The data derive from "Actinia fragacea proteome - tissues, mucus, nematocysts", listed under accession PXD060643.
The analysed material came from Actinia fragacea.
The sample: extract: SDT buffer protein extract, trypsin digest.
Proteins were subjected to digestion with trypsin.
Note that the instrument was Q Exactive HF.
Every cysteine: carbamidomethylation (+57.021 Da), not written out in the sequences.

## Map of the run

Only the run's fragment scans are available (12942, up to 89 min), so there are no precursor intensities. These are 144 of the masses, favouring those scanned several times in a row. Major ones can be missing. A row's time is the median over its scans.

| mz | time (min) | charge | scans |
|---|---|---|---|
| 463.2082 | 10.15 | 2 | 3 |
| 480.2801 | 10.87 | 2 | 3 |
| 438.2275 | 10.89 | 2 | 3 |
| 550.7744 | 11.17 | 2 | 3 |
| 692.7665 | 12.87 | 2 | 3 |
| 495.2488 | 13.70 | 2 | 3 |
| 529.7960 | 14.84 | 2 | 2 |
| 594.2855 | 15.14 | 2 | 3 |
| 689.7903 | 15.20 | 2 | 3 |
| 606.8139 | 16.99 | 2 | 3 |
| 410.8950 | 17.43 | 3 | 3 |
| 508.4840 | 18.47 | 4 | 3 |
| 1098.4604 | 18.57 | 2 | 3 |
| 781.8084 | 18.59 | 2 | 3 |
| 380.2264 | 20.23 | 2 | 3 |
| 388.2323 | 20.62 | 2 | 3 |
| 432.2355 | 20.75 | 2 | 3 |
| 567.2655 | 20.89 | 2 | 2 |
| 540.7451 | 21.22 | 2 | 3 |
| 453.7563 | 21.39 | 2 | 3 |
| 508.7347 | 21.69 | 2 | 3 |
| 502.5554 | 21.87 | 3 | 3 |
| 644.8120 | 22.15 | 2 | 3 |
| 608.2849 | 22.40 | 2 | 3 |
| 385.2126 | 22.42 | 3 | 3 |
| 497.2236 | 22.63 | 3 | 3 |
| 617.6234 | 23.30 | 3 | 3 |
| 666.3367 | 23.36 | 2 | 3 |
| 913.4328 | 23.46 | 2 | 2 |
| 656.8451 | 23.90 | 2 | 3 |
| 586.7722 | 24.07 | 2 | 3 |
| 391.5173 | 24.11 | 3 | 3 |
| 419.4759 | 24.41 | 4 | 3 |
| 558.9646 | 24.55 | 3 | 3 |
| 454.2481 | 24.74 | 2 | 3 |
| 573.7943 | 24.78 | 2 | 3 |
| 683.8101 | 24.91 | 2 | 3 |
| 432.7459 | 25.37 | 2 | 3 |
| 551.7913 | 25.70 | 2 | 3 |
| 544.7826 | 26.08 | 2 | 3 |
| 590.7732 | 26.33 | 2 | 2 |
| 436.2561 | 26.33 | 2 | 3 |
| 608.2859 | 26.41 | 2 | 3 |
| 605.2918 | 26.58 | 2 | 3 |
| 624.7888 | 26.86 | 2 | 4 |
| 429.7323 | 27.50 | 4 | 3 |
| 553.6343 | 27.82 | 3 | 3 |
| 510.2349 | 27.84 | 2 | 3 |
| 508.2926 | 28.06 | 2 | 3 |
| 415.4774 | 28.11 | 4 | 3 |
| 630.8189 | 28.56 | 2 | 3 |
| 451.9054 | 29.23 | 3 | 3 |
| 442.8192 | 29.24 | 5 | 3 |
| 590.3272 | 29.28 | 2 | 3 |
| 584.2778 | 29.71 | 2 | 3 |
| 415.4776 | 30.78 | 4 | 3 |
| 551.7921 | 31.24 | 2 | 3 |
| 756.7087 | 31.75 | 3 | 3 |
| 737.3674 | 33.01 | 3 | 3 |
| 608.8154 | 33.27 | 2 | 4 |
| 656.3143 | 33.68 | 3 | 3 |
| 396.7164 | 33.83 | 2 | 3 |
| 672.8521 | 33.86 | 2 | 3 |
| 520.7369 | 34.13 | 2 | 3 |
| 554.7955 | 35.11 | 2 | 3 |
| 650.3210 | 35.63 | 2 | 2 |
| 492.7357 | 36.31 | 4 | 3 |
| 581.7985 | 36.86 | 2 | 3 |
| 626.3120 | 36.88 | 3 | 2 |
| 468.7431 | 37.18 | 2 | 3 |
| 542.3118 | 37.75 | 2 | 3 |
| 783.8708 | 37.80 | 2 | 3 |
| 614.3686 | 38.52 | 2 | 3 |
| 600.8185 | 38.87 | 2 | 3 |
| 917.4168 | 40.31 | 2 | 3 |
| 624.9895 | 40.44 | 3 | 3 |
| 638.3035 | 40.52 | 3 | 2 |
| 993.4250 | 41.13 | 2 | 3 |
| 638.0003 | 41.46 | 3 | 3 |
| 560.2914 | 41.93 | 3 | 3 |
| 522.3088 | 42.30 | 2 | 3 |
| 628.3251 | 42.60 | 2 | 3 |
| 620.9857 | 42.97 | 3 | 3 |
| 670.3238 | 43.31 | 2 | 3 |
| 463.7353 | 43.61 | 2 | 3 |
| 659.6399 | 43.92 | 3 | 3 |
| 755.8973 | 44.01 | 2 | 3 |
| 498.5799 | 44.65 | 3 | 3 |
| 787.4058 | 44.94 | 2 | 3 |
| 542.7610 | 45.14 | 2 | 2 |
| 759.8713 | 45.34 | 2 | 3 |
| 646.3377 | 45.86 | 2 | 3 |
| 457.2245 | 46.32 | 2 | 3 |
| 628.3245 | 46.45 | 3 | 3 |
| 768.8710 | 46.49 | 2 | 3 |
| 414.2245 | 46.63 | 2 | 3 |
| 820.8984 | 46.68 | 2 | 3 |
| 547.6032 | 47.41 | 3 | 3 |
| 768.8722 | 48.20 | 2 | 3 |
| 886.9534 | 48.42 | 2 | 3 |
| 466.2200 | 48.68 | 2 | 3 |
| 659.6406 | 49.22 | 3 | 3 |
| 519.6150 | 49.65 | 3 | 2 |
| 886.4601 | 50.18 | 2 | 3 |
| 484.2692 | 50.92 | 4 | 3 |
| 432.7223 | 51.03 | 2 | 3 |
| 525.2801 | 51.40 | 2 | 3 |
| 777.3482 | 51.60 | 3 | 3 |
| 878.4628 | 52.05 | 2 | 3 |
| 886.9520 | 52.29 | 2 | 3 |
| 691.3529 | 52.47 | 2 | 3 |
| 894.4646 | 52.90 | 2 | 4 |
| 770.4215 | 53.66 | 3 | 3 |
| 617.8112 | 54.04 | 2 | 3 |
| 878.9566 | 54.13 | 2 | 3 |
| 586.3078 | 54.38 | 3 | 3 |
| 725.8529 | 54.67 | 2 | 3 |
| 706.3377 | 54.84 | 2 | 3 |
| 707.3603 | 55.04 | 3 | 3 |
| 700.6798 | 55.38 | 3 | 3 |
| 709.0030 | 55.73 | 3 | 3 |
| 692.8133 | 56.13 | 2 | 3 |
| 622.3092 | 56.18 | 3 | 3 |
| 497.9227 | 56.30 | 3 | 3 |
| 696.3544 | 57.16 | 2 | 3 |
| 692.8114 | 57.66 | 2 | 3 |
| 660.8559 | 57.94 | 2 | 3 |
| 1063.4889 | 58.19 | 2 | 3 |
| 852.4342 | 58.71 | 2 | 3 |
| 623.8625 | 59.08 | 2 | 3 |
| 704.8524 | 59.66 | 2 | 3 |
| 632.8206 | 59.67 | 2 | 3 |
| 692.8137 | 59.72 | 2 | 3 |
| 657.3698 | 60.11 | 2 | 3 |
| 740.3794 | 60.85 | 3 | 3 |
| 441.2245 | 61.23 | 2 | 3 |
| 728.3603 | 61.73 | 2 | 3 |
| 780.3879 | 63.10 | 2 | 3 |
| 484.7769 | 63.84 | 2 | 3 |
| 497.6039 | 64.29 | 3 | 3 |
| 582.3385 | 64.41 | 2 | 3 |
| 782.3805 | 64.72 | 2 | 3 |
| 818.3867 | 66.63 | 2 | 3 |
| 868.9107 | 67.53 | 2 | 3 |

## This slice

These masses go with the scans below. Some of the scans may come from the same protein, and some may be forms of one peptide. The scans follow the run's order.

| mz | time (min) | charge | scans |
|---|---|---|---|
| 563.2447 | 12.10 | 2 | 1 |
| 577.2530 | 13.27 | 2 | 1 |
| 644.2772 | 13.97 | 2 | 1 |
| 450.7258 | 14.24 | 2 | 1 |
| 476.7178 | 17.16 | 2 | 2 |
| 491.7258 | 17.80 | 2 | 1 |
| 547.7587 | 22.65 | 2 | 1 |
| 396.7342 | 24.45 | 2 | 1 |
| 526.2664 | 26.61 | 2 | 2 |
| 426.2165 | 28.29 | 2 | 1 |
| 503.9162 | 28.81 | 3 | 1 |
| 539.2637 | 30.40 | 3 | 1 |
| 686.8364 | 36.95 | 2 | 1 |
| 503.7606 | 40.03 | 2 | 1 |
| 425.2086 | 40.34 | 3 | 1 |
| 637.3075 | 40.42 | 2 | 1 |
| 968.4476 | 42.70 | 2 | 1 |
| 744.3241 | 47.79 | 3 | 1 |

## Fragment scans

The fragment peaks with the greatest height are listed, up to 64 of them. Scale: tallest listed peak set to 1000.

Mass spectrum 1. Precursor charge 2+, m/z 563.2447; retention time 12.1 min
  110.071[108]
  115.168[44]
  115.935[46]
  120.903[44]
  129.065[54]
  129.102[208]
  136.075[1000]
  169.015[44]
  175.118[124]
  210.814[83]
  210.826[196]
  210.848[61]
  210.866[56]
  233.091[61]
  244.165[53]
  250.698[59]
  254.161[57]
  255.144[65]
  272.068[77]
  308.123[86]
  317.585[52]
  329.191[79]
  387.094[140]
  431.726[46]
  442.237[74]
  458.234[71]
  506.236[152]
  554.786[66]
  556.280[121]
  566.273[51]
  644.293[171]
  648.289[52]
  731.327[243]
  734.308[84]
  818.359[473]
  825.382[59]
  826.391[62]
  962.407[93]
Peptide call: SGYSSGEEGPR
Assignment confidence: 0.99
Runners-up: none found
From: Lipoxygenase homology domain-containing protein 1-like (LOC116308302, A0A6P8J4E4, Actinia tenebrosa)
Fragment assignments: y1 (175.12) | y3 (329.19) | y4 (458.23) | y6 (644.29) | y7 (731.33) | y8 (818.36) | b3 (308.12) | y2-H2O (254.16) | y2-NH3 (255.14) | imm. Y (136.08)

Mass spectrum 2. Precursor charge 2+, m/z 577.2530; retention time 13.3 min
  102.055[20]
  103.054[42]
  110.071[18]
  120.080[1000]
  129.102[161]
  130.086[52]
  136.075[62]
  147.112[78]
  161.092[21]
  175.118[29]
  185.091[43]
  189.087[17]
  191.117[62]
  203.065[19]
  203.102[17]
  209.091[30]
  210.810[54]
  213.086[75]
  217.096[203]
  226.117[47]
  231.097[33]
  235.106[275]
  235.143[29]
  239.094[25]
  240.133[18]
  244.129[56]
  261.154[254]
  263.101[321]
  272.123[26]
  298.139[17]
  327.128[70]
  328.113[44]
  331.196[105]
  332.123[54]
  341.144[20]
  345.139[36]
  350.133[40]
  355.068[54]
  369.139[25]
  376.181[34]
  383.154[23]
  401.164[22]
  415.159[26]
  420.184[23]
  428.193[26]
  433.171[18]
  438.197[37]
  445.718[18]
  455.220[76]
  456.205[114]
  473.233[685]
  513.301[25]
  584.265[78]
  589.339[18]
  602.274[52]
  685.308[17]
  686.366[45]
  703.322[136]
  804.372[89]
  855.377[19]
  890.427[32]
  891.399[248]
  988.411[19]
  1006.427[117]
Peptide call: unassigned

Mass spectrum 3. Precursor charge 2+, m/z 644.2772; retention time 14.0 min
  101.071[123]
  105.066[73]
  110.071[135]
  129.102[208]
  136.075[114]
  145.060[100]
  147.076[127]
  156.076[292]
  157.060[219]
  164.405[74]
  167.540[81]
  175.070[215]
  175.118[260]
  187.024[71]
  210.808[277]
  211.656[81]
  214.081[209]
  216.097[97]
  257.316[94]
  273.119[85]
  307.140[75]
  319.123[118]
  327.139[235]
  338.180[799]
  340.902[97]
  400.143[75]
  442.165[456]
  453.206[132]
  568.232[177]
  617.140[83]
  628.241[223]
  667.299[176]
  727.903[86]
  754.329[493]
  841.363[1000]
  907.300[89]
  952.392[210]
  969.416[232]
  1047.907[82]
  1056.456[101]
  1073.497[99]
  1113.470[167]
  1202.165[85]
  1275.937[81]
Peptide call: SSGSQSSVDDYR
Assignment confidence: 0.99
Runners-up: none found
From: Uncharacterized protein LOC116290008 (LOC116290008, A0A6P8H8T6, Actinia tenebrosa)
Fragment assignments: y1 (175.12) | y2 (338.18) | y3 (453.21) | y4 (568.23) | y5 (667.30) | y6 (754.33) | y7 (841.36) | y8 (969.42) | y9 (1056.46) | y10 (1113.47) | b2 (175.07) | b4 (319.12) | y8-NH3 (952.39) | b2-H2O (157.06) | b3-H2O (214.08) | a2 (147.08) | internal SG (145.06) | internal SQ (216.10) | internal GSQ (273.12) | imm. Q (101.07) | imm. Y (136.08)

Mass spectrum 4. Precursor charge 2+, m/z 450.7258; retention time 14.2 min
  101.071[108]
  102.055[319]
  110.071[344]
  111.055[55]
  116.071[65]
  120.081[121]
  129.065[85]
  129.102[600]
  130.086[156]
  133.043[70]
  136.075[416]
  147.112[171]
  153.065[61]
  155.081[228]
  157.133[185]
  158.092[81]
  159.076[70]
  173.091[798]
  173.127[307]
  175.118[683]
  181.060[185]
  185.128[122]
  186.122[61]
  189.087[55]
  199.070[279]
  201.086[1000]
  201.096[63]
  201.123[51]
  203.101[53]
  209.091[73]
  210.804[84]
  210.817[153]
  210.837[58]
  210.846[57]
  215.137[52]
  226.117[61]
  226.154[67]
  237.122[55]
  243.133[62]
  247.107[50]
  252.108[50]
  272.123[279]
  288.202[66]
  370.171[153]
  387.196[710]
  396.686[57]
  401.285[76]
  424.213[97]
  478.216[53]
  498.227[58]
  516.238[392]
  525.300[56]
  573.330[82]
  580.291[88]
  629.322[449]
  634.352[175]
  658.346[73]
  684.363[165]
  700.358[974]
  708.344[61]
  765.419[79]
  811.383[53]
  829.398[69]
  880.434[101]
Peptide call: AEALEPDR
Assignment confidence: 0.99
Runners-up: none found
From: Uncharacterized protein LOC116295562 (LOC116295562, A0A6P8I367, Actinia tenebrosa)
Fragment assignments: y1 (175.12) | y3 (387.20) | y4 (516.24) | y5 (629.32) | y6 (700.36) | y7 (829.40) | b2 (201.09) | b3 (272.12) | y1-NH3 (158.09) | y3-NH3 (370.17) | y4-H2O (498.23) | y7-H2O (811.38) | a2 (173.09) | internal AL-CO (157.13) | internal AL (185.13) | internal LE-CO (215.14) | internal LE (243.13) | imm. E (102.06)

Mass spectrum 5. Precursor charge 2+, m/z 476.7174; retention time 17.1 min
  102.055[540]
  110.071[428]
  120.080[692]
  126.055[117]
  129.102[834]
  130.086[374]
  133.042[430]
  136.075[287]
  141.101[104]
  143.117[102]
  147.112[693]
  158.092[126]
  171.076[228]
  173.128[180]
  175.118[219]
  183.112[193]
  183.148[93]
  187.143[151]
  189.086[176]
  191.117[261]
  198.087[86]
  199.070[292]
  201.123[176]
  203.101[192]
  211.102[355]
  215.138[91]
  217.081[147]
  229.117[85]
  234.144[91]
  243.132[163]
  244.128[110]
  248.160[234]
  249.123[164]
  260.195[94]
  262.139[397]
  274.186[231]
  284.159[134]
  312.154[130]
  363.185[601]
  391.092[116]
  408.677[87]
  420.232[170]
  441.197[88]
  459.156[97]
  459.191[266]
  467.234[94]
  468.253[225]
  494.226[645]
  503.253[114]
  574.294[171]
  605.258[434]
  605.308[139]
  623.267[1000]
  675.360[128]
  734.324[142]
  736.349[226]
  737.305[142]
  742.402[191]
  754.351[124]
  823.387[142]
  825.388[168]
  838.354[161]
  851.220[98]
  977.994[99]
Peptide call: ESIEMTDK
Assignment confidence: 0.99
Runners-up: none found
From: Lipoxygenase homology domain-containing protein 1-like (LOC116308302, A0A6P8J4E4, Actinia tenebrosa)
Fragment assignments: y1 (147.11) | y2 (262.14) | y3 (363.19) | y4 (494.23) | y5 (623.27) | y6 (736.35) | y7 (823.39) | b2 (217.08) | y1-H2O (129.10) | y1-NH3 (130.09) | y2-H2O (244.13) | y5-H2O (605.26) | b2-H2O (199.07) | b3-H2O (312.15) | b4-H2O (441.20) | a1 (102.06) | a2 (189.09)

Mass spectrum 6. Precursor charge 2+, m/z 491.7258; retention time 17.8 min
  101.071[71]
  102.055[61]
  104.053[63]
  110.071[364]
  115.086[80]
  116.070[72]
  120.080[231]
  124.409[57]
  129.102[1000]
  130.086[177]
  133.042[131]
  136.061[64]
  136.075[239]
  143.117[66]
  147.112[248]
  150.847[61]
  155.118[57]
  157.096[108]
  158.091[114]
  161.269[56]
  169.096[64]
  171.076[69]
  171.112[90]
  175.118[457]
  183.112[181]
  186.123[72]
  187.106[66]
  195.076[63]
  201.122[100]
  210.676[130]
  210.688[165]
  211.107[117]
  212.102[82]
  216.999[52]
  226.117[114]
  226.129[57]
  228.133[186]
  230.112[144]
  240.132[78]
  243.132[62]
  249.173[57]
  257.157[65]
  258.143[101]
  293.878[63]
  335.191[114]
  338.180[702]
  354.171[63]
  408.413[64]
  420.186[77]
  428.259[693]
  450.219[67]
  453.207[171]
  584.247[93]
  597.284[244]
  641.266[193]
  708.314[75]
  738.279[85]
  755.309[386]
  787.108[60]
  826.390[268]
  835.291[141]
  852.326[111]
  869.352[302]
Peptide call: LNNGMDYR
Assignment confidence: 0.99
Runners-up: none found
From: U6 snRNA-associated Sm-like protein LSm6 (LOC116296805, A0A6P8I7T4, Actinia tenebrosa)
Fragment assignments: y1 (175.12) | y2 (338.18) | y3 (453.21) | y4 (584.25) | y5 (641.27) | y6 (755.31) | y7 (869.35) | b2 (228.13) | y1-NH3 (158.09) | y6-NH3 (738.28) | y7-NH3 (852.33) | b2-NH3 (211.11) | imm. M (104.05) | imm. Y (136.08)

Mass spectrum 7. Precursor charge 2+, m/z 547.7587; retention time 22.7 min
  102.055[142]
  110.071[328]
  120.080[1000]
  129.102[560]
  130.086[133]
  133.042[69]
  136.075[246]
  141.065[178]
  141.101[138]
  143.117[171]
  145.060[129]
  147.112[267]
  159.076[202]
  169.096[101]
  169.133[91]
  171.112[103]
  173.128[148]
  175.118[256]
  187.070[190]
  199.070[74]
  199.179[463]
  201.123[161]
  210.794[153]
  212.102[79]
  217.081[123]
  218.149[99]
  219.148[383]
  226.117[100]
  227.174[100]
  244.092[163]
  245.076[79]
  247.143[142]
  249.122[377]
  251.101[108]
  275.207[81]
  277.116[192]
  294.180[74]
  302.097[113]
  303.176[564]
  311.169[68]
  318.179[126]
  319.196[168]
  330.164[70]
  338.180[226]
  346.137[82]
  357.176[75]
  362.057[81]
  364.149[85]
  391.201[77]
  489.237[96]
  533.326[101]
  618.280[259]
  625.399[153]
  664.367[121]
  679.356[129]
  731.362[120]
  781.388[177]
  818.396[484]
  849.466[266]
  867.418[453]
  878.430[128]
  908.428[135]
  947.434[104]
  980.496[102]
Peptide call: FESIEADQR
Assignment confidence: 0.99
Runners-up: none found
From: 4-hydroxyphenylpyruvate dioxygenase (LOC116288807, A0A6P8H8F0, Actinia tenebrosa)
Fragment assignments: y1 (175.12) | y2 (303.18) | y4 (489.24) | y5 (618.28) | y6 (731.36) | y7 (818.40) | y8 (947.43) | b2 (277.12) | b3 (364.15) | y6-H2O(2+) (357.18) | b3-H2O (346.14) | a2 (249.12) | internal ESI (330.16) | imm. E (102.06) | imm. F (120.08)

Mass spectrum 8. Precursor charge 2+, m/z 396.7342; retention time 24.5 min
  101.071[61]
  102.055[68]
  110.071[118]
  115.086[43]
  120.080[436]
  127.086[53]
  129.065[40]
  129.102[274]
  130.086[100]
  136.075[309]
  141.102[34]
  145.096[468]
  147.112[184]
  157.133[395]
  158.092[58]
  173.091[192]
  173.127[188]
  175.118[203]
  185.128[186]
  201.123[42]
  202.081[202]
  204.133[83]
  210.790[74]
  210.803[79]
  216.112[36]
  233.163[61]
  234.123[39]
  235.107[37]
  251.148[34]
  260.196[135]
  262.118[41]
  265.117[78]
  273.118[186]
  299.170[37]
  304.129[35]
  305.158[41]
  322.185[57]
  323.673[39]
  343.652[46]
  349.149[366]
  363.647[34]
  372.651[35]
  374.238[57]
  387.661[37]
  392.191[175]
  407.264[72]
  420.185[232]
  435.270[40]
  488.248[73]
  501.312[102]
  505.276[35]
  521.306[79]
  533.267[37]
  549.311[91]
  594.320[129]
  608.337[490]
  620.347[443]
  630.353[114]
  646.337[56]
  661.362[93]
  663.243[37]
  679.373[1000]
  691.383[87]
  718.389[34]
Peptide call: IANSFIK
Assignment confidence: 0.45
Runners-up: IASNFIK 0.40
More than one sequence is compatible with the scan.
Fragment assignments (first sequence): y1 (147.11) | y2 (260.20) | y3 (407.26) | y5 (608.34) | y6 (679.37) | b2 (185.13) | b3 (299.17) | b5 (533.27) | y1-H2O (129.10) | y1-NH3 (130.09) | y6-H2O (661.36) | a2 (157.13) | a5 (505.28) | internal ANS (273.12) | internal NSF (349.15) | internal ANSF (420.19) | imm. F (120.08)

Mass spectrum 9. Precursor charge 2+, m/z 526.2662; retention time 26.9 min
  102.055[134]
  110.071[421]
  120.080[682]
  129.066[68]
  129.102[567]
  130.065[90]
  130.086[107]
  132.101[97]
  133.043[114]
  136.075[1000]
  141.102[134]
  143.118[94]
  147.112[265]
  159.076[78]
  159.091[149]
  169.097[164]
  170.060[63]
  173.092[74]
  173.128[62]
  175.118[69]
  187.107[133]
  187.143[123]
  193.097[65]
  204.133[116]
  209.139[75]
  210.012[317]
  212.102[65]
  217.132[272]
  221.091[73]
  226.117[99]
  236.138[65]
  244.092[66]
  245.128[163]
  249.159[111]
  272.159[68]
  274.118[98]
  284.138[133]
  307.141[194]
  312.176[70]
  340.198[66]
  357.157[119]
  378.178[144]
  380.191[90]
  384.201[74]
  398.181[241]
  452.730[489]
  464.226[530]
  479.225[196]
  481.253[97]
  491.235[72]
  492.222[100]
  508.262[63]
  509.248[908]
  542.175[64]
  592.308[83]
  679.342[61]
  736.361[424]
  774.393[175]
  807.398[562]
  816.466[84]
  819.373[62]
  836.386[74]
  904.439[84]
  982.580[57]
Peptide call: FPAGSITACK
Assignment confidence: 0.99
Runners-up: none found
From: Uncharacterized protein LOC116295562 (LOC116295562, A0A6P8I367, Actinia tenebrosa)
Fragment assignments: y1 (147.11) | y2 (307.14) | y3 (378.18) | y4 (479.23) | y5 (592.31) | y6 (679.34) | y7 (736.36) | y8 (807.40) | y9(2+) (452.73) | b2 (245.13) | y1-H2O (129.10) | y1-NH3 (130.09) | a2 (217.13) | internal PAG (226.12) | imm. F (120.08) | imm. C(cam) (133.04)

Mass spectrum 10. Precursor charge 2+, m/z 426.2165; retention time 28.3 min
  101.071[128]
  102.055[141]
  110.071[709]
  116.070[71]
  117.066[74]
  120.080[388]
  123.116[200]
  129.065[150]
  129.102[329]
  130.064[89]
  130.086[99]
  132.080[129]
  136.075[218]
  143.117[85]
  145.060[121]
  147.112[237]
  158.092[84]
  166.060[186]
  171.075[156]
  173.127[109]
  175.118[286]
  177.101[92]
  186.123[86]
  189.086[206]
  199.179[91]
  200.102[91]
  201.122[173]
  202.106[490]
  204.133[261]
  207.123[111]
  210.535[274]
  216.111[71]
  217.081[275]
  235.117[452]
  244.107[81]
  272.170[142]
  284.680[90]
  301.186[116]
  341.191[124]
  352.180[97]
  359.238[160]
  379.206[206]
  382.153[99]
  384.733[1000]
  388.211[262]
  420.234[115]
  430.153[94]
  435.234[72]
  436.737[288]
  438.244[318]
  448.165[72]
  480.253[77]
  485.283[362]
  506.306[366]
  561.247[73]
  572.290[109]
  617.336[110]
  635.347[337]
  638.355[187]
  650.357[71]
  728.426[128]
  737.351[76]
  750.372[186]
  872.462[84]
Peptide call: TDEFAIR
Assignment confidence: 0.95
Runners-up: none found
From: Lipoxygenase homology domain-containing protein 1-like (LOC116308302, A0A6P8J4E4, Actinia tenebrosa)
Fragment assignments: y1 (175.12) | y3 (359.24) | y4 (506.31) | y5 (635.35) | y6 (750.37) | b2 (217.08) | y1-NH3 (158.09) | y5-H2O (617.34) | a2 (189.09) | imm. E (102.06) | imm. F (120.08)

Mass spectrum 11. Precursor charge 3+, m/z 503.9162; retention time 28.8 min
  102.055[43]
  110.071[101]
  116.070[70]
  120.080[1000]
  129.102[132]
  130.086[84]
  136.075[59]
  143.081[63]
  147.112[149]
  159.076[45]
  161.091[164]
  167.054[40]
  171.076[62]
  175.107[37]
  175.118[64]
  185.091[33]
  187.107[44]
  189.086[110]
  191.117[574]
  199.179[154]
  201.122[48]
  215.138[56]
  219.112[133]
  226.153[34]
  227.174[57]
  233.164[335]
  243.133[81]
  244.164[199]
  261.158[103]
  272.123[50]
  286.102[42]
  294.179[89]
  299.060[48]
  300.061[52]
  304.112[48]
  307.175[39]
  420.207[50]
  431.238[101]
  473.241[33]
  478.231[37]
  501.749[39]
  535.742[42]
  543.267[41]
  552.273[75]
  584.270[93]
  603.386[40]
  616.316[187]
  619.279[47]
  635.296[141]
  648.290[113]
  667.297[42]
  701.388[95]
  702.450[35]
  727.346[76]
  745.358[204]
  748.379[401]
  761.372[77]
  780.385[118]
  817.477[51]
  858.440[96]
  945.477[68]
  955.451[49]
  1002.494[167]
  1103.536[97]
Peptide call: AFSTTGSLEGQHFK
Assignment confidence: 0.99
Runners-up: none found
From: Cathepsin L1-like (LOC116305713, A0A6P8J027, Actinia tenebrosa)
Fragment assignments: y1 (147.11) | y2 (294.18) | y3 (431.24) | y5 (616.32) | y6 (745.36) | y7 (858.44) | y8 (945.48) | y8(2+) (473.24) | y9 (1002.49) | y9(2+) (501.75) | y10 (1103.54) | y10(2+) (552.27) | b2 (219.11) | y1-H2O (129.10) | y1-NH3 (130.09) | y6-H2O (727.35) | y10-H2O(2+) (543.27) | a2 (191.12) | internal TG (159.08) | internal ST-CO (161.09) | internal ST-H2O (171.08) | internal ST (189.09) | internal SL (201.12) | internal LE-CO (215.14) | internal LE (243.13) | imm. E (102.06) | imm. H (110.07) | imm. F (120.08)

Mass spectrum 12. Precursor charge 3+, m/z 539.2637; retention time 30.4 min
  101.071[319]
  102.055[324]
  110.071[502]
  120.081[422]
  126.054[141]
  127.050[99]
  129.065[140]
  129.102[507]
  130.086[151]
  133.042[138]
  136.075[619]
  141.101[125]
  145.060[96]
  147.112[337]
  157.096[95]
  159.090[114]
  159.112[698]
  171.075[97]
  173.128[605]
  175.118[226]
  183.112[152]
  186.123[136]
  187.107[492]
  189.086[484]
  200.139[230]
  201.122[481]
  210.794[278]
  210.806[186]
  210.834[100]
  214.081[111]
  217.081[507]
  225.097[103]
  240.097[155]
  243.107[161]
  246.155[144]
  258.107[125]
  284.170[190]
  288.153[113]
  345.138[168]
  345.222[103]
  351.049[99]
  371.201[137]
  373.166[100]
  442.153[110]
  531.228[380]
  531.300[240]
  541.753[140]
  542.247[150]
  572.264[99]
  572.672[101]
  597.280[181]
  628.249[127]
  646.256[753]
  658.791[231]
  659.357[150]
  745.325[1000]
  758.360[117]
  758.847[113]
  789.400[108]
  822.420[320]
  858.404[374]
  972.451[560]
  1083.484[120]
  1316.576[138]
Peptide call: VSLSEQNLVDCSHK
Assignment confidence: 0.99
Runners-up: none found
From: a variant or close relative of Cathepsin L1-like (LOC116305713, A0A6P8J027, Actinia tenebrosa)
Fragment assignments: y1 (147.11) | y2 (284.17) | y3 (371.20) | y4 (531.23) | y5 (646.26) | y6 (745.33) | y6(2+) (373.17) | y7 (858.40) | y8 (972.45) | y11 (1316.58) | y11(2+) (658.79) | y13(2+) (758.85) | b2 (187.11) | b7 (758.36) | y1-H2O (129.10) | y1-NH3 (130.09) | y5-H2O (628.25) | y9-NH3 (1083.48) | y9-H2O(2+) (541.75) | y9-NH3(2+) (542.25) | a2 (159.11) | internal SL-CO (173.13) | internal SL-H2O (183.11) | internal SE-CO (189.09) | internal SL (201.12) | internal SE (217.08) | internal SH (225.10) | internal EQ-H2O (240.10) | internal QN (243.11) | internal EQ (258.11) | internal SLS (288.15) | internal SEQ (345.14) | imm. Q (101.07) | imm. E (102.06) | imm. H (110.07) | imm. C(cam) (133.04)

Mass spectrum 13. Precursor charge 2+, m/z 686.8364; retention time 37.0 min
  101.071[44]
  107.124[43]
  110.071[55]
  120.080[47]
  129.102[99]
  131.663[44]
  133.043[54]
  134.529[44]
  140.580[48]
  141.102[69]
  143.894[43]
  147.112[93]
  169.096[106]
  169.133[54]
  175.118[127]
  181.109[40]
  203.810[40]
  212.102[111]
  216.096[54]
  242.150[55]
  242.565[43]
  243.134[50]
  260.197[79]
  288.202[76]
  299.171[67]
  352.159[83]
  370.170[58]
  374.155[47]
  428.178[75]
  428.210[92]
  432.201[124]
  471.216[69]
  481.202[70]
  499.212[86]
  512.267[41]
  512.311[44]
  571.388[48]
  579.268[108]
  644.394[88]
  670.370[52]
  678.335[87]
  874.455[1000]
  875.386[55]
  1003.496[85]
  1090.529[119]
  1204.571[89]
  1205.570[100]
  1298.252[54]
Peptide call: APNSEPVVFPCR
Assignment confidence: 0.99
Runners-up: none found
From: Lipoxygenase homology domain-containing protein 1-like (LOC116308302, A0A6P8J4E4, Actinia tenebrosa)
Fragment assignments: y1 (175.12) | y3 (432.20) | y4 (579.27) | y5 (678.34) | y7 (874.46) | y8 (1003.50) | y9 (1090.53) | y10 (1204.57) | b2 (169.10) | b4 (370.17) | b5 (499.21) | b4-H2O (352.16) | b5-H2O (481.20) | a2 (141.10) | a5 (471.22) | internal PN (212.10) | internal PNSE (428.18) | imm. F (120.08) | imm. C(cam) (133.04) | y10 M+1 (1205.57)

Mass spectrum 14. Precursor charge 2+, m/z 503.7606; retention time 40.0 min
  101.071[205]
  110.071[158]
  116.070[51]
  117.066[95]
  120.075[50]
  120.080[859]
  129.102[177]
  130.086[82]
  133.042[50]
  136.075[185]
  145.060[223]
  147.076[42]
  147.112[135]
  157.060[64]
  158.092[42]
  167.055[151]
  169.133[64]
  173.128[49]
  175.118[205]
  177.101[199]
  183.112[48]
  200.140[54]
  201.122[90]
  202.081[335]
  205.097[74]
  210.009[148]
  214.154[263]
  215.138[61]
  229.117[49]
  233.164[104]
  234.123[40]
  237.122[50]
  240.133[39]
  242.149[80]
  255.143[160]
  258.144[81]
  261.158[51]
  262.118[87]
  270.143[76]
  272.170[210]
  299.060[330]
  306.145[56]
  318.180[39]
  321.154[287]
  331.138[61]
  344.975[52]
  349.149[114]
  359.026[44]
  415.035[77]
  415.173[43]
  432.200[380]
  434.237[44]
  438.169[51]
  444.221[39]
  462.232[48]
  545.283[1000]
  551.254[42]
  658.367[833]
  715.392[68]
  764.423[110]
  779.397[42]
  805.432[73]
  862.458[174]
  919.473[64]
Peptide call: SGGFLLCPR
Assignment confidence: 0.99
Runners-up: none found
From: Uncharacterized protein ZK643.6-like (LOC116300132, A0A6P8I9R6, Actinia tenebrosa)
Fragment assignments: y1 (175.12) | y2 (272.17) | y3 (432.20) | y4 (545.28) | y5 (658.37) | y6 (805.43) | y7 (862.46) | y8 (919.47) | b2 (145.06) | b3 (202.08) | b4 (349.15) | b5 (462.23) | y1-NH3 (158.09) | y2-NH3 (255.14) | y3-NH3 (415.17) | b4-H2O (331.14) | b5-H2O (444.22) | a2 (117.07) | a4 (321.15) | a5 (434.24) | internal GF-CO (177.10) | internal GF (205.10) | internal FL-CO (233.16) | internal FL (261.16) | internal GGF (262.12) | internal GFL (318.18) | imm. F (120.08) | imm. C(cam) (133.04)

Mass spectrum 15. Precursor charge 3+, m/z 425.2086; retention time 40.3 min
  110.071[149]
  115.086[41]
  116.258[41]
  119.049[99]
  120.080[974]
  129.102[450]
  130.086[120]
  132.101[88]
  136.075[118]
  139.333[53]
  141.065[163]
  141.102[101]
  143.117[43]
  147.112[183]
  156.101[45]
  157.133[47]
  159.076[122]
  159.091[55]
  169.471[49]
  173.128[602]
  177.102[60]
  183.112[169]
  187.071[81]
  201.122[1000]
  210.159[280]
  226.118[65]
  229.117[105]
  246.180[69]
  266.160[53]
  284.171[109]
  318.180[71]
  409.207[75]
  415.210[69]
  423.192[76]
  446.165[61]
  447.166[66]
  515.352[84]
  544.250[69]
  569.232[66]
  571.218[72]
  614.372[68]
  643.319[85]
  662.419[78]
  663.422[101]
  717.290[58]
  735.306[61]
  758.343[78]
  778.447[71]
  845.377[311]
Peptide call: DLSLSDVEMHK
Assignment confidence: 0.99
Runners-up: none found
From: Uncharacterized protein LOC116292850 (LOC116292850, A0A6P8HJR1, Actinia tenebrosa)
Fragment assignments: y1 (147.11) | y2 (284.17) | y3 (415.21) | y4 (544.25) | y5 (643.32) | y6 (758.34) | y7 (845.38) | y7(2+) (423.19) | b2 (229.12) | y1-H2O (129.10) | y1-NH3 (130.09) | y2-H2O (266.16) | a2 (201.12) | imm. H (110.07)

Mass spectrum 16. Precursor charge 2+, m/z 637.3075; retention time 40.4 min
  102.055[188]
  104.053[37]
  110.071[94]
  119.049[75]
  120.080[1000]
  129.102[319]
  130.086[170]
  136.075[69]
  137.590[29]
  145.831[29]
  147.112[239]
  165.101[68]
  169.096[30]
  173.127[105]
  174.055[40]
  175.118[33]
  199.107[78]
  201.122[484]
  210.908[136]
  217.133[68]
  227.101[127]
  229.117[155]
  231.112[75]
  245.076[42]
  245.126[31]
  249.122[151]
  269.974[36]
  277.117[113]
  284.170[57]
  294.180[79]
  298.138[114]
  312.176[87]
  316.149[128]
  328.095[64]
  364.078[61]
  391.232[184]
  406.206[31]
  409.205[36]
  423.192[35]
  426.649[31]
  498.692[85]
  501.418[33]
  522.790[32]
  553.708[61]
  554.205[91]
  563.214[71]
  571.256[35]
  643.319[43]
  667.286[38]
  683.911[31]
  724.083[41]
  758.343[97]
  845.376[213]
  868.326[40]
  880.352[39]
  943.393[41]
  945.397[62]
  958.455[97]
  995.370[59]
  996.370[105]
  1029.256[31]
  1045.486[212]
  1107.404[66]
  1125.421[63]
The same neutral mass as scan 15, at another charge and at about the same time. The peaks in common include that scan's b2, y1, y2, y5, y6, y7 and y7(2+).
Peptide call: DLSLSDVEMHK
Assignment confidence: 0.99
Runners-up: none found
From: Uncharacterized protein LOC116292850 (LOC116292850, A0A6P8HJR1, Actinia tenebrosa)
Fragment assignments: y1 (147.11) | y2 (284.17) | y5 (643.32) | y6 (758.34) | y7 (845.38) | y7(2+) (423.19) | y8 (958.46) | y9 (1045.49) | b2 (229.12) | b3 (316.15) | y1-H2O (129.10) | y1-NH3 (130.09) | b3-H2O (298.14) | a2 (201.12) | imm. E (102.06) | imm. M (104.05) | imm. H (110.07)

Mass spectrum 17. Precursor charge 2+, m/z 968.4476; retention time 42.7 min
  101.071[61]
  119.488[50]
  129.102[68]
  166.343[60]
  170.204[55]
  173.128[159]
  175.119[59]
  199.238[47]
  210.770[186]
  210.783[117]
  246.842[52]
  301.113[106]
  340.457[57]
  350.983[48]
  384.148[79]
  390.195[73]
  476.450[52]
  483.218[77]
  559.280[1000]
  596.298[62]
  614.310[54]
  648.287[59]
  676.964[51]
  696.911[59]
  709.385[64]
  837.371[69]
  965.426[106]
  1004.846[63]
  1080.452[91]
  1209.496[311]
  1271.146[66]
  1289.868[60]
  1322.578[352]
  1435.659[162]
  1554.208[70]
Peptide call: TVDGQIIEDQYDPGTER
Assignment confidence: 0.99
Runners-up: none found
From: Uncharacterized protein LOC116290008 (LOC116290008, A0A6P8H8T6, Actinia tenebrosa)
Fragment assignments: y1 (175.12) | y5 (559.28) | y7 (837.37) | y8 (965.43) | y8(2+) (483.22) | y9 (1080.45) | y10 (1209.50) | y11 (1322.58) | y12 (1435.66) | b6 (614.31) | b6-H2O (596.30) | b7-H2O (709.39) | a2 (173.13) | internal DGQ (301.11) | imm. Q (101.07)

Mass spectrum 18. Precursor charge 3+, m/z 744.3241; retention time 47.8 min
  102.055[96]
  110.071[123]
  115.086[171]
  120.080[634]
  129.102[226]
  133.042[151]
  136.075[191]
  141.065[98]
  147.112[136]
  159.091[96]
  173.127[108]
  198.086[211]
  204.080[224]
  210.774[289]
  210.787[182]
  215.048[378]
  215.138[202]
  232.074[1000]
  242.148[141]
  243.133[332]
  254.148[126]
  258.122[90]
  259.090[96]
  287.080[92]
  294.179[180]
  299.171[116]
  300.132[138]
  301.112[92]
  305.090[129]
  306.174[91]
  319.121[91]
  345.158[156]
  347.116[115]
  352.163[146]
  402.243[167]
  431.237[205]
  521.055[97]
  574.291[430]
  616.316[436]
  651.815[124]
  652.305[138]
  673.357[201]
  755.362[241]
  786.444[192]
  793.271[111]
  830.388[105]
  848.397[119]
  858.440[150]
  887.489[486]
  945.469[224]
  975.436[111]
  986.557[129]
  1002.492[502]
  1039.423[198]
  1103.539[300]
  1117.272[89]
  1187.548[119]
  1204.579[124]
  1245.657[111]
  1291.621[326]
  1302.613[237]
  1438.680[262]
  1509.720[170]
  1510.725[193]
Relative to scan 11, the neutral mass is about 721.22 Da heavier. Recurring here: that scan's y1, y2, y3, y5, y7, y8, y9 and y10.
Peptide call: ACGSCWAFSTTGSLEGQHFK
Assignment confidence: 0.99
Runners-up: none found
From: Cathepsin L1-like (LOC116305713, A0A6P8J027, Actinia tenebrosa)
Fragment assignments: y1 (147.11) | y2 (294.18) | y3 (431.24) | y5 (616.32) | y7 (858.44) | y8 (945.47) | y9 (1002.49) | y10 (1103.54) | y11 (1204.58) | y12 (1291.62) | y13 (1438.68) | y14 (1509.72) | y14(2+) (755.36) | y15(2+) (848.40) | b2 (232.07) | b7 (793.27) | y1-H2O (129.10) | y11-NH3 (1187.55) | a2 (204.08) | internal LE-CO (215.14) | internal LE (243.13) | internal WA (258.12) | internal CGS-H2O (287.08) | internal CGS (305.09) | internal CW-CO (319.12) | internal CW (347.12) | imm. E (102.06) | imm. H (110.07) | imm. F (120.08) | imm. C(cam) (133.04) | imm. W (159.09) | y14 M+1 (1510.73)

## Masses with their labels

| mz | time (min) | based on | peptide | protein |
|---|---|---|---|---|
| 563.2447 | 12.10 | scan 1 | SGYSSGEEGPR | Lipoxygenase homology domain-containing protein 1-like (A0A6P8J4E4) |
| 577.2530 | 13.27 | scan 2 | no label | - |
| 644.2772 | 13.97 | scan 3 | SSGSQSSVDDYR | Uncharacterized protein LOC116290008 (A0A6P8H8T6) |
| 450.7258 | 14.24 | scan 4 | AEALEPDR | Uncharacterized protein LOC116295562 (A0A6P8I367) |
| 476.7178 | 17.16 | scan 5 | ESIEMTDK | Lipoxygenase homology domain-containing protein 1-like (A0A6P8J4E4) |
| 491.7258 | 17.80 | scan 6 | LNNGMDYR | U6 snRNA-associated Sm-like protein LSm6 (A0A6P8I7T4) |
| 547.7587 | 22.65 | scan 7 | FESIEADQR | 4-hydroxyphenylpyruvate dioxygenase (A0A6P8H8F0) |
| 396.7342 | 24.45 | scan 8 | IANSFIK (only a guess) | - |
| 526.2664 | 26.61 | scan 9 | FPAGSITACK | Uncharacterized protein LOC116295562 (A0A6P8I367) |
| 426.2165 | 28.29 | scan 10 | TDEFAIR | Lipoxygenase homology domain-containing protein 1-like (A0A6P8J4E4) |
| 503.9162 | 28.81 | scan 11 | AFSTTGSLEGQHFK | Cathepsin L1-like (A0A6P8J027) |
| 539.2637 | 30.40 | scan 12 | VSLSEQNLVDCSHK | a variant or close relative of Cathepsin L1-like (A0A6P8J027) |
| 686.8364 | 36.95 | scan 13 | APNSEPVVFPCR | Lipoxygenase homology domain-containing protein 1-like (A0A6P8J4E4) |
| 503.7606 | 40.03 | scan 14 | SGGFLLCPR | Uncharacterized protein ZK643.6-like (A0A6P8I9R6) |
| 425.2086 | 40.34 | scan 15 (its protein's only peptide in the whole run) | DLSLSDVEMHK | Uncharacterized protein LOC116292850 (A0A6P8HJR1) (rests on one peptide) |
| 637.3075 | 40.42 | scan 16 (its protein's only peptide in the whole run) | DLSLSDVEMHK | Uncharacterized protein LOC116292850 (A0A6P8HJR1) (rests on one peptide) |
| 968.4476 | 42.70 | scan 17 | TVDGQIIEDQYDPGTER | Uncharacterized protein LOC116290008 (A0A6P8H8T6) |
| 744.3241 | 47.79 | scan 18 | ACGSCWAFSTTGSLEGQHFK | Cathepsin L1-like (A0A6P8J027) |

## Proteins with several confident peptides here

- Scans 1, 5, 10 and 13: 4 peptides of Lipoxygenase homology domain-containing protein 1-like (LOC116308302, A0A6P8J4E4, Actinia tenebrosa). These scans cover residues 130-140, 902-913, 1350-1356 and 2435-2442 of its 2472 residues.
- Scans 3 and 17: 2 peptides of Uncharacterized protein LOC116290008 (LOC116290008, A0A6P8H8T6, Actinia tenebrosa). These scans cover residues 51-67 and 90-101 of its 1753 residues.
- Scans 4 and 9: 2 peptides of Uncharacterized protein LOC116295562 (LOC116295562, A0A6P8I367, Actinia tenebrosa). These scans cover residues 42-49 and 207-216 of its 280 residues.
- Scans 11, 12 and 18: 3 peptides of Cathepsin L1-like (LOC116305713, A0A6P8J027, Actinia tenebrosa) or of its close relatives.